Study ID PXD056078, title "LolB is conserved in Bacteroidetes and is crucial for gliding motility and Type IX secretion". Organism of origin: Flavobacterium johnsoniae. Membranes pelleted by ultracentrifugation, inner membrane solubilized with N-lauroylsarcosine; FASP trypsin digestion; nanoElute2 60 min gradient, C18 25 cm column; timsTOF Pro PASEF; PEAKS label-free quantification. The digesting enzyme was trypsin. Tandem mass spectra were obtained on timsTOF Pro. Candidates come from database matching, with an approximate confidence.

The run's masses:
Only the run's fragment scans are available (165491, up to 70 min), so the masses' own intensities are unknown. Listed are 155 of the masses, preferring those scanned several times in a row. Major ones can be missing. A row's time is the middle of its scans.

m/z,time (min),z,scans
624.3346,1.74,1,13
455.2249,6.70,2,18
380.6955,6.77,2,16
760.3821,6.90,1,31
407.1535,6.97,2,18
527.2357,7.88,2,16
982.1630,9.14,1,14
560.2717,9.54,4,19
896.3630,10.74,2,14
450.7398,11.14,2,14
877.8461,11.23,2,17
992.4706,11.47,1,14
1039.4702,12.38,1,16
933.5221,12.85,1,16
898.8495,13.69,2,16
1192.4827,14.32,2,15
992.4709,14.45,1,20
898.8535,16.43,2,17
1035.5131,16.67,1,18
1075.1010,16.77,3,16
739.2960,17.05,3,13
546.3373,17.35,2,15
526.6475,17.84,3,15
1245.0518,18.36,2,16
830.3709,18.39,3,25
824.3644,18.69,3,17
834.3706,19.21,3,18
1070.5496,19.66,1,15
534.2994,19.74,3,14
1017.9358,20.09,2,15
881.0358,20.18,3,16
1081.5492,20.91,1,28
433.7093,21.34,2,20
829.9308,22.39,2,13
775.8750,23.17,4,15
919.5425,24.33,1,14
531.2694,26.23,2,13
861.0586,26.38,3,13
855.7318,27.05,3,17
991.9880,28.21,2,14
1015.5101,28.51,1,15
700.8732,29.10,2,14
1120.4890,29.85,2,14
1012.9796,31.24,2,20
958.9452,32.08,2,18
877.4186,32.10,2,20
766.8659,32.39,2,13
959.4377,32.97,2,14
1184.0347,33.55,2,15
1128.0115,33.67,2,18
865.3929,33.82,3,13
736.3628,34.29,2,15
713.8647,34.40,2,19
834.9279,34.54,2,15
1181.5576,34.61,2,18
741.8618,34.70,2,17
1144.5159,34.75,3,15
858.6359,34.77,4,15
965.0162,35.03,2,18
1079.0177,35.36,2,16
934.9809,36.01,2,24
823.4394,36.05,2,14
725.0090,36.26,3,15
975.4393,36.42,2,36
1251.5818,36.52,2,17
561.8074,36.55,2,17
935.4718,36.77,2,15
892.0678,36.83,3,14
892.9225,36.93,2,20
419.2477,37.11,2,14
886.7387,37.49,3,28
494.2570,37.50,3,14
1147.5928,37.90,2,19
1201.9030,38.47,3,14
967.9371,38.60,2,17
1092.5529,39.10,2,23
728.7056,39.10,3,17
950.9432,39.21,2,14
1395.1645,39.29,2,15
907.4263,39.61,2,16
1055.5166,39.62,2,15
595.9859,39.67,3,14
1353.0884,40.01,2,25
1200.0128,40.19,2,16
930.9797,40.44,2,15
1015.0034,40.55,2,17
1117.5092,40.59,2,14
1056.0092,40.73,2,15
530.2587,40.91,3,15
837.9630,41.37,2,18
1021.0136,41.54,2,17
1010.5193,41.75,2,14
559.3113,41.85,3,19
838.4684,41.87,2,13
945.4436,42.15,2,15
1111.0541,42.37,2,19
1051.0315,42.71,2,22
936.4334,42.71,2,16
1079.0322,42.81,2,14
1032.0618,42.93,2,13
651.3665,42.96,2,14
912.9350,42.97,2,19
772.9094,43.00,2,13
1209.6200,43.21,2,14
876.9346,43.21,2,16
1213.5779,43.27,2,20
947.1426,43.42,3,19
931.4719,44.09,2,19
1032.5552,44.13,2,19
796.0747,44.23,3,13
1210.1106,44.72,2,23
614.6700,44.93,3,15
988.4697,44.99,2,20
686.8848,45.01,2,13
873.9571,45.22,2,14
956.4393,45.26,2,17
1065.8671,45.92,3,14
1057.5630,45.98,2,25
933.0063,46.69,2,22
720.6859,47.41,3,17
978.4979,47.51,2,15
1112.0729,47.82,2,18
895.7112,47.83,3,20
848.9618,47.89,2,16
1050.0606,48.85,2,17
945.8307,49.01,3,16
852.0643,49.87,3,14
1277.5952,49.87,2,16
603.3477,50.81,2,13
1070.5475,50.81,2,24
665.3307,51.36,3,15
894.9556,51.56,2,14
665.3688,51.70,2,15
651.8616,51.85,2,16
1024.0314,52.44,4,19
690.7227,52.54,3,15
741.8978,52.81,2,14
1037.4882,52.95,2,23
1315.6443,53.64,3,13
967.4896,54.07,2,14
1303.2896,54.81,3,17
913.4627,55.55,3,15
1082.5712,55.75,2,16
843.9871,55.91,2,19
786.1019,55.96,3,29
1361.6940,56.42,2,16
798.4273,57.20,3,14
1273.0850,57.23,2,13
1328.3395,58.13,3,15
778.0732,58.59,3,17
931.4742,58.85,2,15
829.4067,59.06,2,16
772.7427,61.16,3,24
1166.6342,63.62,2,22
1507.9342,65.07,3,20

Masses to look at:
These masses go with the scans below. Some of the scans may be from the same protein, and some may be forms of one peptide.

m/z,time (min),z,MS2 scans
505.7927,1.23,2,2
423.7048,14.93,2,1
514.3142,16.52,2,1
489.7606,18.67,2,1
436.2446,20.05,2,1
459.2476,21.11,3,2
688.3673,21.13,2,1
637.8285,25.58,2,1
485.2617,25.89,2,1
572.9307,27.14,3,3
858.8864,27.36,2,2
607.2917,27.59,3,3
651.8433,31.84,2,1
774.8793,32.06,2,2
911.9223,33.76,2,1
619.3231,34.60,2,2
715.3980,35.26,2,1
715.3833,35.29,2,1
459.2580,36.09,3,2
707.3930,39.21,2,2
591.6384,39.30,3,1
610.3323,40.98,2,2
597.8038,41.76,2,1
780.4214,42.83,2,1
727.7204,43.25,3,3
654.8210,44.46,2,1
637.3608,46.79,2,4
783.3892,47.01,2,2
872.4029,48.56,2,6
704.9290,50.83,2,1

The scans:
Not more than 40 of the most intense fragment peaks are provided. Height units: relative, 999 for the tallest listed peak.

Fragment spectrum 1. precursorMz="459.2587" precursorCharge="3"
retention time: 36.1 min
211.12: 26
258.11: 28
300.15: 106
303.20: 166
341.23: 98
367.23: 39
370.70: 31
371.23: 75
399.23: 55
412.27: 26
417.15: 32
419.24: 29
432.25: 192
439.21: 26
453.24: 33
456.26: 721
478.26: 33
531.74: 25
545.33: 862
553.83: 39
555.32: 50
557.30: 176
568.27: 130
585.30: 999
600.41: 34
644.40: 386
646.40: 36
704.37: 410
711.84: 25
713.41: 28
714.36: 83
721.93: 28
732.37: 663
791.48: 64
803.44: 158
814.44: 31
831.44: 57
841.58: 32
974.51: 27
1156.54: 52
Possible peptides:
1. RALDEFVIEGVK 0.99
Source protein: Biotin carboxylase (SAMN05444388_111143, A0A1M5TIG9)
Labelled peaks:
585.30 b5
545.33 y5
456.26 b4
732.37 b6
704.37 a6
644.40 y6
432.25 y4
557.30 a5
303.20 y3
803.44 a7
568.27 b5-17
300.15 internal ALD
341.23 b3
714.36 b6-18
791.48 y7
831.44 b7

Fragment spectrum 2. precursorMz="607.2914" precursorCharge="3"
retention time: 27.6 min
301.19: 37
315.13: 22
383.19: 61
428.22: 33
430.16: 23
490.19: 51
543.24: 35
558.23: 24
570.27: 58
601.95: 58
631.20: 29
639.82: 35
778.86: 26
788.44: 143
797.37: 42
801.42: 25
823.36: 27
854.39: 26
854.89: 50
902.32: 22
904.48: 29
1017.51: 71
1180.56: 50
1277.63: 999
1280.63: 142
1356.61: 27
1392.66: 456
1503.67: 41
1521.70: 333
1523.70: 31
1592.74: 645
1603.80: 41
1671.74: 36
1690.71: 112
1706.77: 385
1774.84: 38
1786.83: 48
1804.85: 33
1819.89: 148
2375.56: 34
Possible peptides:
1. INAEDPYNDFRPSPGK 0.99
Source protein: Biotin carboxylase (SAMN05444388_111143, A0A1M5TIG9)
Labelled peaks:
1277.63 y11
1592.74 y14
1392.66 y12
1706.77 y15
1521.70 y13
788.44 y7
1017.51 y9
490.19 internal DPYN
1180.56 y10
1503.67 y13-18
301.19 y3
543.24 b5
428.22 b4
315.13 internal NAE

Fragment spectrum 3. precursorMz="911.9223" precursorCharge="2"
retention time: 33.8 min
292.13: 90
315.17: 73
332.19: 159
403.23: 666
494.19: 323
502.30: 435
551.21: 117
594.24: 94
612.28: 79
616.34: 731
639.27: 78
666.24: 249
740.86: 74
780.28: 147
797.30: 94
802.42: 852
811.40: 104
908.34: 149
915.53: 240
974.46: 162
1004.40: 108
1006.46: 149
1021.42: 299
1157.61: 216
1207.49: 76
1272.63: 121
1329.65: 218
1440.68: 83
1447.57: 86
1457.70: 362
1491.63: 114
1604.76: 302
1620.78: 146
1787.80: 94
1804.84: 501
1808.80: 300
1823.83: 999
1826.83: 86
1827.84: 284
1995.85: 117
Possible peptides:
1. SDYQGDNQIWNVAQGK 0.99
Source protein: Regulatory protein, luxR family (SAMN05444388_10449, A0A1M5M6G2)
Labelled peaks:
802.42 y7
616.34 y6
403.23 y4
502.30 y5
1457.70 y13
494.19 b4
1021.42 b9
666.24 b6
1329.65 y12
1157.61 y10
332.19 y3
908.34 b8
780.28 b7
1620.78 y14
1272.63 y11
551.21 b5
1491.63 b13
1004.40 b9-17
292.13 internal YQ
1440.68 y13-17
1207.49 b10
315.17 y3-17

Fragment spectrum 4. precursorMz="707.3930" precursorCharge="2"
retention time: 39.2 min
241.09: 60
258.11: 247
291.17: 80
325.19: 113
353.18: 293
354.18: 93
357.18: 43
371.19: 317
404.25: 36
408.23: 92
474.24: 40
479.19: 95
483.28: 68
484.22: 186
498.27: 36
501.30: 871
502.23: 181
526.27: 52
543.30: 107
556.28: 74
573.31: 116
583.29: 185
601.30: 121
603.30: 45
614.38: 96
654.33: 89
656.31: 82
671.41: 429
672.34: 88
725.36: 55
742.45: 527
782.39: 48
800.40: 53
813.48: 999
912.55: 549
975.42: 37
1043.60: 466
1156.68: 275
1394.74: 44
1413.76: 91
Possible peptides:
1. EQIMVAAGIPISGK 0.99
Source protein: Biotin carboxylase (SAMN05444388_111143, A0A1M5TIG9)
Labelled peaks:
813.48 y9
501.30 y5
912.55 y10
742.45 y8
1043.60 y11
671.41 y7
371.19 b3
353.18 b3-18
1156.68 y12
258.11 b2
484.22 b4-18
583.29 b5-18
502.23 b4
601.30 b5
573.31 a5
614.38 y6
654.33 b6-18
672.34 b6
291.17 y3
725.36 b7-18
800.40 b8
782.39 b8-18
474.24 a4
404.25 y4

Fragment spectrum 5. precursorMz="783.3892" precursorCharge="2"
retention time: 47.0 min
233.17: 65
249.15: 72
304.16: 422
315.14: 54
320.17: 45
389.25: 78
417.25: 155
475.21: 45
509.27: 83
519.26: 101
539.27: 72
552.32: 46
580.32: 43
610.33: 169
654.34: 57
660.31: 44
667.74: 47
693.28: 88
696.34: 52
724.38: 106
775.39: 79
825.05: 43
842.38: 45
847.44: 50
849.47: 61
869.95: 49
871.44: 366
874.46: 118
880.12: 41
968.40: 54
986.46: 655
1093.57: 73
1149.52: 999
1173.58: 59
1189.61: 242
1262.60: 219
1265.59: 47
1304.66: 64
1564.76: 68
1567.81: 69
Possible peptides:
1. GVFIYDFNTNTFK 0.99
Source protein: Regulatory protein, luxR family (SAMN05444388_10449, A0A1M5M6G2)
Labelled peaks:
1149.52 y9
986.46 y8
304.16 b3
871.44 y7
1262.60 y10
610.33 y5
417.25 b4
509.27 y4
696.34 y11-18^2
580.32 b5

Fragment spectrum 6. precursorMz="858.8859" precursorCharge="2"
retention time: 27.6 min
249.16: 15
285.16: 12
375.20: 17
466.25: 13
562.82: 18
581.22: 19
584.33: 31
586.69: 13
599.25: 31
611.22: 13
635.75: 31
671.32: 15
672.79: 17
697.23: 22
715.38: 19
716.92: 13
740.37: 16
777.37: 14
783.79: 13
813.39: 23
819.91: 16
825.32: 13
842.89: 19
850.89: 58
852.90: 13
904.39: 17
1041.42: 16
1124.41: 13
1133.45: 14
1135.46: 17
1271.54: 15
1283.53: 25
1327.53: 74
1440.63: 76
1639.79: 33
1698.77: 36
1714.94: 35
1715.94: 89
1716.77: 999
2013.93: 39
Possible peptides:
1. YIIGHNDGTFC(cam)YEK 0.99
Source protein: Regulatory protein, luxR family (SAMN05444388_10449, A0A1M5M6G2)
Labelled peaks:
1716.77 parent
1440.63 y12
1327.53 y11
584.33 b5
599.25 y4
635.75 y10^2
813.39 b7
904.39 y7
249.16 a2
1133.45 y9
777.37 y13^2

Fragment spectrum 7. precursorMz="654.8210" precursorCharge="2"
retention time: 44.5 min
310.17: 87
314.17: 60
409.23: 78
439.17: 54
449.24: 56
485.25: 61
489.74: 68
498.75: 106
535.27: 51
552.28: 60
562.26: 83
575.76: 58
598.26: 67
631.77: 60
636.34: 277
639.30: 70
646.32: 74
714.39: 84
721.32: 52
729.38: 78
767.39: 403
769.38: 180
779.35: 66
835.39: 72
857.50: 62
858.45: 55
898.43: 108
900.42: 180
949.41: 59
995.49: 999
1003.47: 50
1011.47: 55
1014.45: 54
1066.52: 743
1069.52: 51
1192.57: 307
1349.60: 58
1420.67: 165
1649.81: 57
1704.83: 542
Possible peptides:
1. EIAPMMNISFR 0.99
Source protein: Regulatory protein, luxR family (SAMN05444388_10449, A0A1M5M6G2)
Labelled peaks:
995.49 y8
1066.52 y9
767.39 y6
636.34 y5
900.42 b8
898.43 y7
310.17 y5-17^2
409.23 y3
646.32 parent-17^2
489.74 y8-17^2
314.17 b3

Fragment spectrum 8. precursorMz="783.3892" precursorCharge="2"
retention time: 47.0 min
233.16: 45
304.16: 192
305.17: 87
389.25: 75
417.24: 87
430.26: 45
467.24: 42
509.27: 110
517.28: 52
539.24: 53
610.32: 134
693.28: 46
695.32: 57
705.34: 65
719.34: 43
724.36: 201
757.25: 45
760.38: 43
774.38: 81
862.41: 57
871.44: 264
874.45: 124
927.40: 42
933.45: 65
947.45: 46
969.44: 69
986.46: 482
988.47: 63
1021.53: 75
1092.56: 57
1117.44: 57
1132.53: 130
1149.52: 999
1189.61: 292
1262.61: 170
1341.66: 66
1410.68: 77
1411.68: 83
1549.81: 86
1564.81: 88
The same precursor as scan 5 and at about the same time. Recurring here: scan 5's b3, b4, y4, y5, y7, y8, y9 and y10.
Possible peptides:
1. GVFIYDFNTNTFK 0.99
Source protein: Regulatory protein, luxR family (SAMN05444388_10449, A0A1M5M6G2)
Labelled peaks:
1149.52 y9
986.46 y8
871.44 y7
724.36 y6
304.16 b3
1262.61 y10
610.32 y5
509.27 y4
417.24 b4
774.38 parent-18^2
389.25 a4
969.44 y8-17
705.34 y11^2

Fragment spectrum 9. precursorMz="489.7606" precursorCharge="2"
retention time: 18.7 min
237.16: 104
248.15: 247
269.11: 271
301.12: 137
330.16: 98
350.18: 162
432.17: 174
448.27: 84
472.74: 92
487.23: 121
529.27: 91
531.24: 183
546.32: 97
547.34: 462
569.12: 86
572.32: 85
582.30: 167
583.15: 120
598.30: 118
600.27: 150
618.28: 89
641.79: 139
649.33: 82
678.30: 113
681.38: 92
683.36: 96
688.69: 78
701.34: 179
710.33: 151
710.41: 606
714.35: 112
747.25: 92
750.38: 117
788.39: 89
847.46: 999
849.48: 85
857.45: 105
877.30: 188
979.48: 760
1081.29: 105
Possible peptides:
1. MHYVSITK 0.99
Source protein: Regulatory protein, luxR family (SAMN05444388_10449, A0A1M5M6G2)
Labelled peaks:
847.46 y7
710.41 y6
547.34 y5
269.11 b2
531.24 b4
432.17 b3
600.27 b5-18
487.23 internal HYVS
618.28 b5
448.27 y4

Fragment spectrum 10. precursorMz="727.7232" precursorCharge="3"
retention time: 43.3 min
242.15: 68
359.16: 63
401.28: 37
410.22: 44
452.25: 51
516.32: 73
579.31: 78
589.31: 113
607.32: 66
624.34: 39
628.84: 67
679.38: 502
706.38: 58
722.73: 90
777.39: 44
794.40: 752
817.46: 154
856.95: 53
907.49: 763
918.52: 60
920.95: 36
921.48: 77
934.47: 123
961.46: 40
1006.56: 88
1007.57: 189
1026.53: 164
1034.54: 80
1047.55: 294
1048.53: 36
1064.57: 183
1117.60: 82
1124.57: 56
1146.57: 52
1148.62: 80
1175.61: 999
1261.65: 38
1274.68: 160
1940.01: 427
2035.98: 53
Possible peptides:
1. IQVEHPITEQVIDYDLIR 0.99
Source protein: Biotin carboxylase (SAMN05444388_111143, A0A1M5TIG9)
Labelled peaks:
1175.61 b10
907.49 y7
794.40 y6
679.38 y5
1940.01 y16
1047.55 b9
1274.68 b11
817.46 b7
589.31 b5-18
1006.56 y8
1117.60 y9-17
1034.54 y17^2
579.31 b10-18^2
516.32 y4
242.15 b2
628.84 b11-18^2
607.32 b5
359.16 internal TEQ
918.52 b8
452.25 b4-18
777.39 y6-17
401.28 y3

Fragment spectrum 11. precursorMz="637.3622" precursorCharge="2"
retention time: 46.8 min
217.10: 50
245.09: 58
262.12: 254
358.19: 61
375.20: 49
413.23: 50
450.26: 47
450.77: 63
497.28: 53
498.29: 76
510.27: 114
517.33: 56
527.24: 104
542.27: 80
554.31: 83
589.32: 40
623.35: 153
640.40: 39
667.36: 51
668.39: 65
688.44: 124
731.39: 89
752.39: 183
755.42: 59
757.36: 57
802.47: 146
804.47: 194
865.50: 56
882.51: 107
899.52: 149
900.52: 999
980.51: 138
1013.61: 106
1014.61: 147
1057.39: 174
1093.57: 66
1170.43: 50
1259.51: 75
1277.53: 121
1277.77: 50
Possible peptides: no confident match

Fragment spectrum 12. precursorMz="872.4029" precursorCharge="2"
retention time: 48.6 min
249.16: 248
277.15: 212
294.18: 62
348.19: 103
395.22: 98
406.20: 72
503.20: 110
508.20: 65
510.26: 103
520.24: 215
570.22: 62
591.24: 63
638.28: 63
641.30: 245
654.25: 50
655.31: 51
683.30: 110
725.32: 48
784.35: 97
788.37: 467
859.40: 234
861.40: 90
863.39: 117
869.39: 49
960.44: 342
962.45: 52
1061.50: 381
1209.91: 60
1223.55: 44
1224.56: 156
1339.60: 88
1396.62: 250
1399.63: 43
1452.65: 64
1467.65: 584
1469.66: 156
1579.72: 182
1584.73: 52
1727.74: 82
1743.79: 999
Possible peptides:
1. YIAGDYTTAFMDTFK 0.99
Source protein: Biotin carboxylase (SAMN05444388_111143, A0A1M5TIG9)
Labelled peaks:
1743.79 parent
1467.65 y13
788.37 y6
1061.50 y9
960.44 y8
1396.62 y12
249.16 a2
641.30 y5
859.40 y7
520.24 b5
277.15 b2
1224.56 y10
863.39 parent-18^2
683.30 b6
348.19 b3
510.26 y4
395.22 y3
784.35 b7
1339.60 y11
294.18 y2
655.31 a6
725.32 y13-18^2

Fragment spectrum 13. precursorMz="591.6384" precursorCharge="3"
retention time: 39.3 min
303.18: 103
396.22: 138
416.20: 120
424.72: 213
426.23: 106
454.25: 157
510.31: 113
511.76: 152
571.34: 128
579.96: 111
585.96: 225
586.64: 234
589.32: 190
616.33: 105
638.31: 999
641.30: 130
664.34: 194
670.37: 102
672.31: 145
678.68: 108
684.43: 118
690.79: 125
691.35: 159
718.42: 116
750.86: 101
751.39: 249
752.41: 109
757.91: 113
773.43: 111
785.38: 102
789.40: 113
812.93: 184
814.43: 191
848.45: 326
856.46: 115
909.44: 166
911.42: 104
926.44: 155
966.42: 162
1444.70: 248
Possible peptides:
1. NGLKPWDNPLNETFK 0.90
Source protein: Regulatory protein, luxR family (SAMN05444388_10449, A0A1M5M6G2)
Labelled peaks:
638.31 y5
848.45 y7
751.39 y6
585.96 parent-17^3
424.72 y7^2
511.76 b9^2
672.31 y11-17^2
396.22 b4-17
510.31 b5
616.33 b11-18^2

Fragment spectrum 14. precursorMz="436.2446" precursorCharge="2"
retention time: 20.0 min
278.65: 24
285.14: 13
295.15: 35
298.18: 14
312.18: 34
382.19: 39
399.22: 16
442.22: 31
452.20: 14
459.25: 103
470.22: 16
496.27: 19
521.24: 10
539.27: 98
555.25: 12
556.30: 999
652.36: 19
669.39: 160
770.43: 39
Possible peptides:
1. TTIPFHR 0.99
Source protein: Biotin carboxylase (SAMN05444388_111143, A0A1M5TIG9)
Labelled peaks:
556.30 y4
669.39 y5
459.25 y3
539.27 y4-17
382.19 internal PFH
770.43 y6
295.15 y2-17
312.18 y2
442.22 y3-17
278.65 y4^2
652.36 y5-17
298.18 b3-18
285.14 internal FH

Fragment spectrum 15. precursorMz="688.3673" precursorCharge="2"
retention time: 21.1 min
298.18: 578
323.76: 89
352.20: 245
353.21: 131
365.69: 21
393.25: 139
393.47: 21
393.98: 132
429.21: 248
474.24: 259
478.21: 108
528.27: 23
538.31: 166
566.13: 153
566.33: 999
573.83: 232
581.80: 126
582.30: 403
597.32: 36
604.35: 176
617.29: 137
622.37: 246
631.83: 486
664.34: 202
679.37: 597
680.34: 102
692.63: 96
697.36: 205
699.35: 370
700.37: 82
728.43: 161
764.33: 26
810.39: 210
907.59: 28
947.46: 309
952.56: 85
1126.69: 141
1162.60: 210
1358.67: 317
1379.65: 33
Possible peptides:
1. ITTLHMPGGHGVR 0.90
Source protein: Biotin carboxylase (SAMN05444388_111143, A0A1M5TIG9)
Labelled peaks:
566.33 b5
679.37 y7
298.18 b3-18
631.83 y12^2
947.46 y9
474.24 y9^2
352.20 internal TLH
697.36 b6

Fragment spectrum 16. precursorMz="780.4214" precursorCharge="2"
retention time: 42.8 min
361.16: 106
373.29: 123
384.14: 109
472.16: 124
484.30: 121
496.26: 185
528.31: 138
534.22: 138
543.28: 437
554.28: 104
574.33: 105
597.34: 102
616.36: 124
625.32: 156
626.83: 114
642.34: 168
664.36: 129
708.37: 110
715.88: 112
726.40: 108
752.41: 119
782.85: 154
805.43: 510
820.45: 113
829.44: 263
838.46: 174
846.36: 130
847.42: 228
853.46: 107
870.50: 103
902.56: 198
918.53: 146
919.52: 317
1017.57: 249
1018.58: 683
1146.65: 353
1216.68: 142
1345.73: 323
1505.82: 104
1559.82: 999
Possible peptides:
1. TLEAQVITSEDLLK 0.90
Source protein: Uncharacterized damage-inducible protein DinB (Forms a four-helix bundle) (SAMN05444388_10918, A0A1M6P7E5)
Labelled peaks:
805.43 y7
543.28 b5
1345.73 y12
1017.57 y9
838.46 b8-18
642.34 b6
625.32 b6-17
918.53 y8
1216.68 y11
664.36 y12-18^2

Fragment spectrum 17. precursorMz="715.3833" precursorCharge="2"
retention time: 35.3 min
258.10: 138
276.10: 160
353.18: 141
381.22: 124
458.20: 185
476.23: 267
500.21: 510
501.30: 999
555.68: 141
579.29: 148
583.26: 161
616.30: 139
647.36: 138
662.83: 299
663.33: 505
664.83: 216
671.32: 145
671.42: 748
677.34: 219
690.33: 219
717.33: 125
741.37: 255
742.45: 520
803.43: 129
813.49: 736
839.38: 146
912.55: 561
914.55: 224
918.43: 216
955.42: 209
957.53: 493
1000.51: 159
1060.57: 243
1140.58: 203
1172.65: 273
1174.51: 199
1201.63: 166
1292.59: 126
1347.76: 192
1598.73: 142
Relative to scan 4, this peptide measures about 15.98 Da heavier. Recurring here: that scan's y5, y7, y8, y9 and y10. Moved by the same mass: scan 4's y12 to 1172.65.
Possible peptides:
1. EQIM(ox)VAAGIPISGK 0.90
Source protein: Biotin carboxylase (SAMN05444388_111143, A0A1M5TIG9)
Labelled peaks:
501.30 y5
671.42 y7
813.49 y9
912.55 y10
742.45 y8
500.21 b4-18
1172.65 y12
741.37 b7-18
671.32 b6-17
353.18 b3-18

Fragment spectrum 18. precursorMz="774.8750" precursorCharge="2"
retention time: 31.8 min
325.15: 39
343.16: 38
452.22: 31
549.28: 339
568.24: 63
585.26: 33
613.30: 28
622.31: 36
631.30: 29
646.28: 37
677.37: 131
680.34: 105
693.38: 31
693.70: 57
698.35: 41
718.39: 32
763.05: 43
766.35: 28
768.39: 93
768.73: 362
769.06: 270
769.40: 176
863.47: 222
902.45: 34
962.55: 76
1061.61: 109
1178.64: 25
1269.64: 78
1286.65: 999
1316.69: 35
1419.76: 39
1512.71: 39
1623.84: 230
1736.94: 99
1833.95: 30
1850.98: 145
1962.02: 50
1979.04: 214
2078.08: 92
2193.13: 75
Possible peptides:
1. MMPGTQGQGWNITK 0.60
Source protein: Regulatory protein, luxR family (SAMN05444388_10449, A0A1M5M6G2), if the peptide is right
Labelled peaks:
1286.65 y12
1269.64 y12-17
646.28 b6
718.39 y6
766.35 parent-17^2
Another precursor seems to contribute: QDVQNLGFKDDVVSVKPGYGR/3 at m/z 774.40, with b3 343.16, y4 452.22, y5 549.28, b5 585.26, y6 677.37, y8 863.47, y9 962.55, y10 1061.61, y13 1419.76, y15 1623.84, y16 1736.94, y17 1850.98, y18 1979.04, y20 2193.13

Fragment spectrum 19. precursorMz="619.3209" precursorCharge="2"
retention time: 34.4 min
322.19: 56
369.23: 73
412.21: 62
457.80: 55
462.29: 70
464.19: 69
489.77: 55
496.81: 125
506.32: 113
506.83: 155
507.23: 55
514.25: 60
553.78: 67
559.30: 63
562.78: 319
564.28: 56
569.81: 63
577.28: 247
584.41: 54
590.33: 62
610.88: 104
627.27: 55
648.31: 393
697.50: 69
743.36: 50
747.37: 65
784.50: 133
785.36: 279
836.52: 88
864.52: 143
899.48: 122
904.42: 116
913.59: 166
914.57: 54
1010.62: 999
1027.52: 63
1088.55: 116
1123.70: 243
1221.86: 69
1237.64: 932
Possible peptides:
1. LPELHAIEC(cam)R 0.99
Source protein: Biotin carboxylase (SAMN05444388_111143, A0A1M5TIG9)
Labelled peaks:
1237.64 parent
648.31 y5
562.78 y9^2
785.36 y6
577.28 y4
464.19 y3
553.78 y9-18^2
590.33 b5
514.25 y8^2
322.19 b6-18^2

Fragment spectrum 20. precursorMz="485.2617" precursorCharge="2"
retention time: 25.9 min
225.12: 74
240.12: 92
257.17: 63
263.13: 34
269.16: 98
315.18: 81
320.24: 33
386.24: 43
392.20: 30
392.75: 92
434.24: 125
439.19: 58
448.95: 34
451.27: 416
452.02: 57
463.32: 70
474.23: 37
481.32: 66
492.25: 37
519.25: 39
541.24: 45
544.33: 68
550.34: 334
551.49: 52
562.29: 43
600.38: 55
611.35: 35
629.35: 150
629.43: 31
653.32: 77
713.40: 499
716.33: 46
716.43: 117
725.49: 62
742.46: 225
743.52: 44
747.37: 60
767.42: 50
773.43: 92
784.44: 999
Possible peptides:
1. GQAYVYLR 0.99
Source protein: Uncharacterized damage-inducible protein DinB (Forms a four-helix bundle) (SAMN05444388_10918, A0A1M6P7E5)
Labelled peaks:
784.44 y6
713.40 y5
451.27 y3
550.34 y4
434.24 y3-17
767.42 y6-17
519.25 b5

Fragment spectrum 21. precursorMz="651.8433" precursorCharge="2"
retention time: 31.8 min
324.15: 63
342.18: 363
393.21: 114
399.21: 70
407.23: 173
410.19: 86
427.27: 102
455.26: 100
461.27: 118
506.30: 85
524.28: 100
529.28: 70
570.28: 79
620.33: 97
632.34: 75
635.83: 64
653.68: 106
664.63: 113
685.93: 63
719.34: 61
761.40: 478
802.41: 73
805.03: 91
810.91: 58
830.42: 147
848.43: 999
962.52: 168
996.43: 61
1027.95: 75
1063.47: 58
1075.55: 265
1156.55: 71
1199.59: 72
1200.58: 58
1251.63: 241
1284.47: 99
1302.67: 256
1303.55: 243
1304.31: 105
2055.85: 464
Possible peptides:
1. INNISGGWNLSK 0.90
Source protein: Regulatory protein, luxR family (SAMN05444388_10449, A0A1M5M6G2)
Labelled peaks:
848.43 y8
761.40 y7
342.18 b3
1075.55 y10
1302.67 parent
830.42 y8-18
461.27 y4
427.27 a4
524.28 b5-18
455.26 b4
529.28 y10-18^2

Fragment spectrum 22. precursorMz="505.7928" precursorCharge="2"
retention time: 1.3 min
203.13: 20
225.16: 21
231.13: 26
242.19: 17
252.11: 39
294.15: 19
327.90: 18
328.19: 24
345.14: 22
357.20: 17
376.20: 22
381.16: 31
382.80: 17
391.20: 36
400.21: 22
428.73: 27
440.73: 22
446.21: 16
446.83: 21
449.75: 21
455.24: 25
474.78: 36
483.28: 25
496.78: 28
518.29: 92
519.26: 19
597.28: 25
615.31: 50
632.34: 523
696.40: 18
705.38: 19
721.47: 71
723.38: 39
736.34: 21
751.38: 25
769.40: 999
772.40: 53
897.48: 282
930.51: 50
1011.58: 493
Possible peptides:
1. IKHNTELR 0.99
Source protein: Regulatory protein, luxR family (SAMN05444388_10449, A0A1M5M6G2)
Labelled peaks:
769.40 y6
632.34 y5
897.48 y7
518.29 y4
615.31 y5-17
723.38 b6
496.78 parent-18^2
751.38 y6-18
345.14 internal NTE
376.20 y6-18^2
440.73 y7-17^2
225.16 b2-17
705.38 b6-18
242.19 b2

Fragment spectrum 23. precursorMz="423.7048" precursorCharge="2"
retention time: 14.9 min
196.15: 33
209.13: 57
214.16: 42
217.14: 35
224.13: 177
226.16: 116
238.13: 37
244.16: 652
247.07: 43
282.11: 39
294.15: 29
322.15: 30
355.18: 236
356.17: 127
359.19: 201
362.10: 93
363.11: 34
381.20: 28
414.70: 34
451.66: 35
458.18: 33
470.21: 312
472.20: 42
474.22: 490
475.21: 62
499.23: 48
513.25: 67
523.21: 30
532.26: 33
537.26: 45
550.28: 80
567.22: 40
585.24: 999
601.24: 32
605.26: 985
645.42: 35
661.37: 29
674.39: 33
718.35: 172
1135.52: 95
Possible peptides:
1. QLMDDPK 0.99
Source protein: Biotin carboxylase (SAMN05444388_111143, A0A1M5TIG9)
Labelled peaks:
585.24 b5-18
605.26 y5
244.16 y2
474.22 y4
470.21 b4-18
355.18 b3-18
359.19 y3
718.35 y6
226.16 y2-18
247.07 internal MD
214.16 a2
414.70 parent-18^2

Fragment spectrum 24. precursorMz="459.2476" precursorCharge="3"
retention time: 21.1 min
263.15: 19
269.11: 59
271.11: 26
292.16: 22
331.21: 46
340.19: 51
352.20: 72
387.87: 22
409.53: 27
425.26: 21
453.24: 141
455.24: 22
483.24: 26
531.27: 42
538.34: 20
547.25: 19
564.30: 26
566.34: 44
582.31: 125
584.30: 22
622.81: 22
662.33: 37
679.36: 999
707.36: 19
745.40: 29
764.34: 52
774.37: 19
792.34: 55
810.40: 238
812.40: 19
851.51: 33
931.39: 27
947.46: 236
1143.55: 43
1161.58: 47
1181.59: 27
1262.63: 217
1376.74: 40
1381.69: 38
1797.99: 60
Same neutral mass as scan 15, in a different charge state and at about the same time. Recurring here: scan 15's b5, y7 and y9.
Possible peptides:
1. ITTLHMPGGHGVR 0.99
Source protein: Biotin carboxylase (SAMN05444388_111143, A0A1M5TIG9)
Labelled peaks:
679.36 y7
810.40 y8
947.46 y9
1262.63 y12
453.24 parent-18^3
582.31 y6
352.20 internal TLH
340.19 y7^2
1161.58 y11
331.21 y3
566.34 b5
662.33 y7-17
483.24 internal TLHM
622.81 y12-18^2
387.87 y11^3
538.34 a5

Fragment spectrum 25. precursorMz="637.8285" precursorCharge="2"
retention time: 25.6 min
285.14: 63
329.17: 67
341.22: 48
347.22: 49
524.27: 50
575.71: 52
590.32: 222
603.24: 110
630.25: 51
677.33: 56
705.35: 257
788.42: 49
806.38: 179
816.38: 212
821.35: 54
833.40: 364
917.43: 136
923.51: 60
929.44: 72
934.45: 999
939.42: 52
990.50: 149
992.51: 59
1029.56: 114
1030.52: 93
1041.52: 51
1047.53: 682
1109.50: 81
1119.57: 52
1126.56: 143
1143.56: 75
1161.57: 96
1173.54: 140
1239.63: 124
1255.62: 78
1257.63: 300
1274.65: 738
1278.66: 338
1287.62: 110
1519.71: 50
Possible peptides:
1. LNLTQDENLSK 0.99
Source protein: Regulatory protein, luxR family (SAMN05444388_10449, A0A1M5M6G2)
Labelled peaks:
934.45 y8
1047.53 y9
833.40 y7
705.35 y6
590.32 y5
816.38 y7-17
917.43 y8-17
1161.57 y10
1030.52 y9-17
1143.56 y10-18
1041.52 b9
524.27 y9^2
347.22 y3
341.22 b3

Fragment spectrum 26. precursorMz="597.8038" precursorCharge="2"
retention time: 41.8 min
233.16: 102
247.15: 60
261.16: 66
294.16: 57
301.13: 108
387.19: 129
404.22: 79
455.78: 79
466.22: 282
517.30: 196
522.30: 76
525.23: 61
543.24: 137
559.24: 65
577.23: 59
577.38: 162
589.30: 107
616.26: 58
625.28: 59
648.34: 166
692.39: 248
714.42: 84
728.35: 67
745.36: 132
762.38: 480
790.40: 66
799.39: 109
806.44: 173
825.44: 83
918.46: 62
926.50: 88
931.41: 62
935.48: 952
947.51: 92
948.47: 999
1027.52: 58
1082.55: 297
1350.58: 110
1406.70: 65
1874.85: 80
Possible peptides:
1. FVWNMIQEK 0.99
Source protein: Regulatory protein, luxR family (SAMN05444388_10449, A0A1M5M6G2)
Labelled peaks:
948.47 y7
762.38 y6
466.22 y7-17^2
517.30 y4
648.34 y5
745.36 y6-17
387.19 y3-17
589.30 parent-17^2
404.22 y3
247.15 b2

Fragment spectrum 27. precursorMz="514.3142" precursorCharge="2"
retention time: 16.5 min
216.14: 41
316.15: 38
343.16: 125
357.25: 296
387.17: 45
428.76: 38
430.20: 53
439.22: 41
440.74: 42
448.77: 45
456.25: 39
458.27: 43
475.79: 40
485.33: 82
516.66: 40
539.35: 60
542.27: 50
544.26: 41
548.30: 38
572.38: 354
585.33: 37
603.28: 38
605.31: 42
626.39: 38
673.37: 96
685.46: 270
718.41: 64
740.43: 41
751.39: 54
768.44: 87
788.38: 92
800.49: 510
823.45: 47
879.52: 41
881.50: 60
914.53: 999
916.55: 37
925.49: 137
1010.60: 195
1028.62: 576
Possible peptides:
1. INDLSKPIK 0.99
Source protein: Regulatory protein, luxR family (SAMN05444388_10449, A0A1M5M6G2)
Labelled peaks:
914.53 y8
800.49 y7
572.38 y5
357.25 y3
685.46 y6
343.16 b3
768.44 b7
881.50 b8
751.39 b7-17
430.20 internal NDLS
448.77 y8-18^2
439.22 b4-17
740.43 a7
456.25 b4

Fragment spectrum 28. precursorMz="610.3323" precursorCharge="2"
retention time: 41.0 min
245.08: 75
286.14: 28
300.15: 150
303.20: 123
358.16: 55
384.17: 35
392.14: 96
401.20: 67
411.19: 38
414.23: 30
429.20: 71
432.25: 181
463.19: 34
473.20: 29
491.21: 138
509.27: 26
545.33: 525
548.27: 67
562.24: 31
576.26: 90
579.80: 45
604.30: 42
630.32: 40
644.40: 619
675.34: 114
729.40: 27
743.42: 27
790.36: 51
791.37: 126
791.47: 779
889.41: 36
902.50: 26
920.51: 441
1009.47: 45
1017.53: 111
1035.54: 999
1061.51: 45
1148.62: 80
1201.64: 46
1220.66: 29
Against scan 1, this peptide measures about 156.10 Da lighter. Shared peaks include that scan's y3, y4, y5, y6 and y7. Shifted by that mass: that scan's b4 to 300.15 (b3 here), b5 to 429.20 (b4 here), b6 to 576.26 (b5 here), b7 to 675.34 (b6 here).
Possible peptides:
1. ALDEFVIEGVK 0.99
Source protein: Biotin carboxylase (SAMN05444388_111143, A0A1M5TIG9)
Labelled peaks:
1035.54 y9
791.47 y7
644.40 y6
545.33 y5
920.51 y8
432.25 y4
300.15 b3
491.21 internal DEFV
303.20 y3
675.34 b6
1017.53 y9-18
392.14 internal DEF
576.26 b5
1148.62 y10
245.08 internal DE
429.20 b4
401.20 a4
548.27 a5
358.16 internal LDE
411.19 b4-18
414.23 y4-18
286.14 internal EGV
509.27 y9-18^2
902.50 y8-18

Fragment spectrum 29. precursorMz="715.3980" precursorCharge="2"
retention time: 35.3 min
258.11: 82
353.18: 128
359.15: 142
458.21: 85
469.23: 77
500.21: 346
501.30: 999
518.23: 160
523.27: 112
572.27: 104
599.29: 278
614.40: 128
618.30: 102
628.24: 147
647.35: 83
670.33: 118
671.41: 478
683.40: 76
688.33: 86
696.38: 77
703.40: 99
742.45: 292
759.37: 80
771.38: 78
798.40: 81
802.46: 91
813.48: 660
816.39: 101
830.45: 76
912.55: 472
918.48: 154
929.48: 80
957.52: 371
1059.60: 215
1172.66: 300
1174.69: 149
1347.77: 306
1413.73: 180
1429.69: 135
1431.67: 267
Same precursor as scan 17 and at about the same time. Shared peaks include scan 17's y5, y7, y8, y9, y10 and y12.
Possible peptides:
1. EQIM(ox)VAAGIPISGK 0.90
Source protein: Biotin carboxylase (SAMN05444388_111143, A0A1M5TIG9)
Labelled peaks:
501.30 y5
813.48 y9
671.41 y7
912.55 y10
500.21 b4-18
1172.66 y12
742.45 y8
599.29 b5-18
1059.60 y11
518.23 b4
353.18 b3-18
614.40 y6
670.33 b6-18
816.39 b8
688.33 b6
759.37 b7
929.48 b9
683.40 parent-64^2

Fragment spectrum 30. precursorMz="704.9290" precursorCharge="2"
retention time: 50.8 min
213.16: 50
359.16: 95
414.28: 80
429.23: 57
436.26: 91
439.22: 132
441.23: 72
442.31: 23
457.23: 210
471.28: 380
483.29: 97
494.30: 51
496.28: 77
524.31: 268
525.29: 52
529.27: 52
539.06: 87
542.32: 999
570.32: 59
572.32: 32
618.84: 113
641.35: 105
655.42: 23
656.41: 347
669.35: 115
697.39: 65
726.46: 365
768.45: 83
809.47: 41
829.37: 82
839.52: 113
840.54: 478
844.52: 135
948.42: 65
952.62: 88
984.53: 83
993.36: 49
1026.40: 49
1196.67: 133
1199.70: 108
Possible peptides:
1. LVDELLAIAGPGLK 0.99
Source protein: Uncharacterized damage-inducible protein DinB (Forms a four-helix bundle) (SAMN05444388_10918, A0A1M6P7E5)
Labelled peaks:
542.32 y6
726.46 y8
457.23 b4
1196.67 y12
439.22 b4-18
839.52 y9
952.62 y10
414.28 y4
570.32 b5
429.23 a4
525.29 y6-17
213.16 b2
655.42 y7

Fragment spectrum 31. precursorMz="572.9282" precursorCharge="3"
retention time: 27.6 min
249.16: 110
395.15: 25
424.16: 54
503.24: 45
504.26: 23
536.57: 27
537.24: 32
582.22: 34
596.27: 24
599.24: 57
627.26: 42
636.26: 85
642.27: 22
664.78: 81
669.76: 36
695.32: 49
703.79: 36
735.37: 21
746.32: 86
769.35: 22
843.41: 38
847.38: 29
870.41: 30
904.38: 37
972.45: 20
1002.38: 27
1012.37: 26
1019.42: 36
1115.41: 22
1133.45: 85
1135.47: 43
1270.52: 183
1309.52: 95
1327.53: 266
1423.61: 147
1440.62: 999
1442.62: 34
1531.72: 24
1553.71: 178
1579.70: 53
Same neutral mass as scan 6, in a different charge state and at about the same time. Shared peaks include scan 6's y4, y7, y9, y11 and y12.
Possible peptides:
1. YIIGHNDGTFC(cam)YEK 0.99
Source protein: Regulatory protein, luxR family (SAMN05444388_10449, A0A1M5M6G2)
Labelled peaks:
1440.62 y12
1327.53 y11
1270.52 y10
1553.71 y13
1423.61 b12-18
249.16 a2
1309.52 y11-18
746.32 y5
1133.45 y9
599.24 y4
424.16 internal GHND
627.26 y10-17^2
904.38 y7
1019.42 y8
582.22 y4-17
870.41 b8
847.38 y6
1002.38 y8-17

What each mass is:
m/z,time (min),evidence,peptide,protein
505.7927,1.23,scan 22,IKHNTELR,"Regulatory protein, luxR family (A0A1M5M6G2)"
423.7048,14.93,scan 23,QLMDDPK,Biotin carboxylase (A0A1M5TIG9)
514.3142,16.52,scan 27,INDLSKPIK,"Regulatory protein, luxR family (A0A1M5M6G2)"
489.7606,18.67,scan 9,MHYVSITK,"Regulatory protein, luxR family (A0A1M5M6G2)"
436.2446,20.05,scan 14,TTIPFHR,Biotin carboxylase (A0A1M5TIG9)
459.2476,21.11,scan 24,ITTLHMPGGHGVR,Biotin carboxylase (A0A1M5TIG9)
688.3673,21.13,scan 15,ITTLHMPGGHGVR,Biotin carboxylase (A0A1M5TIG9)
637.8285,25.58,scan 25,LNLTQDENLSK,"Regulatory protein, luxR family (A0A1M5M6G2)"
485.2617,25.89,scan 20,GQAYVYLR,Uncharacterized damage-inducible protein DinB (Forms a four-helix bundle) (A0A1M6P7E5)
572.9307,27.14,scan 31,YIIGHNDGTFC(cam)YEK,"Regulatory protein, luxR family (A0A1M5M6G2)"
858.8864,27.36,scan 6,YIIGHNDGTFC(cam)YEK,"Regulatory protein, luxR family (A0A1M5M6G2)"
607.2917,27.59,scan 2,INAEDPYNDFRPSPGK,Biotin carboxylase (A0A1M5TIG9)
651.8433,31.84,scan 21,INNISGGWNLSK,"Regulatory protein, luxR family (A0A1M5M6G2)"
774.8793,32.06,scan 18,MMPGTQGQGWNITK (uncertain),"Regulatory protein, luxR family (A0A1M5M6G2), if the peptide is right"
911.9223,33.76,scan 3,SDYQGDNQIWNVAQGK,"Regulatory protein, luxR family (A0A1M5M6G2)"
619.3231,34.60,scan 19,LPELHAIEC(cam)R,Biotin carboxylase (A0A1M5TIG9)
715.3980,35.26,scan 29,EQIM(ox)VAAGIPISGK,Biotin carboxylase (A0A1M5TIG9)
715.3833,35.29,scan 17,EQIM(ox)VAAGIPISGK,Biotin carboxylase (A0A1M5TIG9)
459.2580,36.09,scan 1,RALDEFVIEGVK,Biotin carboxylase (A0A1M5TIG9)
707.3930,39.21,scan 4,EQIMVAAGIPISGK,Biotin carboxylase (A0A1M5TIG9)
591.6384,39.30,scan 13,NGLKPWDNPLNETFK,"Regulatory protein, luxR family (A0A1M5M6G2)"
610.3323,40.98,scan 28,ALDEFVIEGVK,Biotin carboxylase (A0A1M5TIG9)
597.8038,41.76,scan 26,FVWNMIQEK,"Regulatory protein, luxR family (A0A1M5M6G2)"
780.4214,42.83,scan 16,TLEAQVITSEDLLK,Uncharacterized damage-inducible protein DinB (Forms a four-helix bundle) (A0A1M6P7E5)
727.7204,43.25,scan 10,IQVEHPITEQVIDYDLIR,Biotin carboxylase (A0A1M5TIG9)
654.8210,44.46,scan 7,EIAPMMNISFR,"Regulatory protein, luxR family (A0A1M5M6G2)"
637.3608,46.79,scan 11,unknown,-
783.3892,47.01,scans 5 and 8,GVFIYDFNTNTFK,"Regulatory protein, luxR family (A0A1M5M6G2)"
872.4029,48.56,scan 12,YIAGDYTTAFMDTFK,Biotin carboxylase (A0A1M5TIG9)
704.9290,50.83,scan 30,LVDELLAIAGPGLK,Uncharacterized damage-inducible protein DinB (Forms a four-helix bundle) (A0A1M6P7E5)

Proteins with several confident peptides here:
- Scans 1, 2, 4, 10, 12, 14, 15, 17, 19, 23, 24, 28 and 29: 10 peptides of Biotin carboxylase (SAMN05444388_111143, A0A1M5TIG9). These scans cover residues 293-324, 327-365 and 403-443 of its 448 residues.
- Scans 3, 5, 6, 7, 8, 9, 13, 21, 22, 25, 26, 27 and 31: 11 peptides of Regulatory protein, luxR family (SAMN05444388_10449, A0A1M5M6G2). These scans cover residues 33-48, 107-114, 228-242, 265-277, 377-390, 396-407, 437-445, 562-570, 630-637, 876-886 and 899-909 of its 914 residues. Scan 18 may belong here too.
- Scans 16, 20 and 30: 3 peptides of Uncharacterized damage-inducible protein DinB (Forms a four-helix bundle) (SAMN05444388_10918, A0A1M6P7E5). These scans cover residues 3-16, 51-64 and 140-147 of its 159 residues.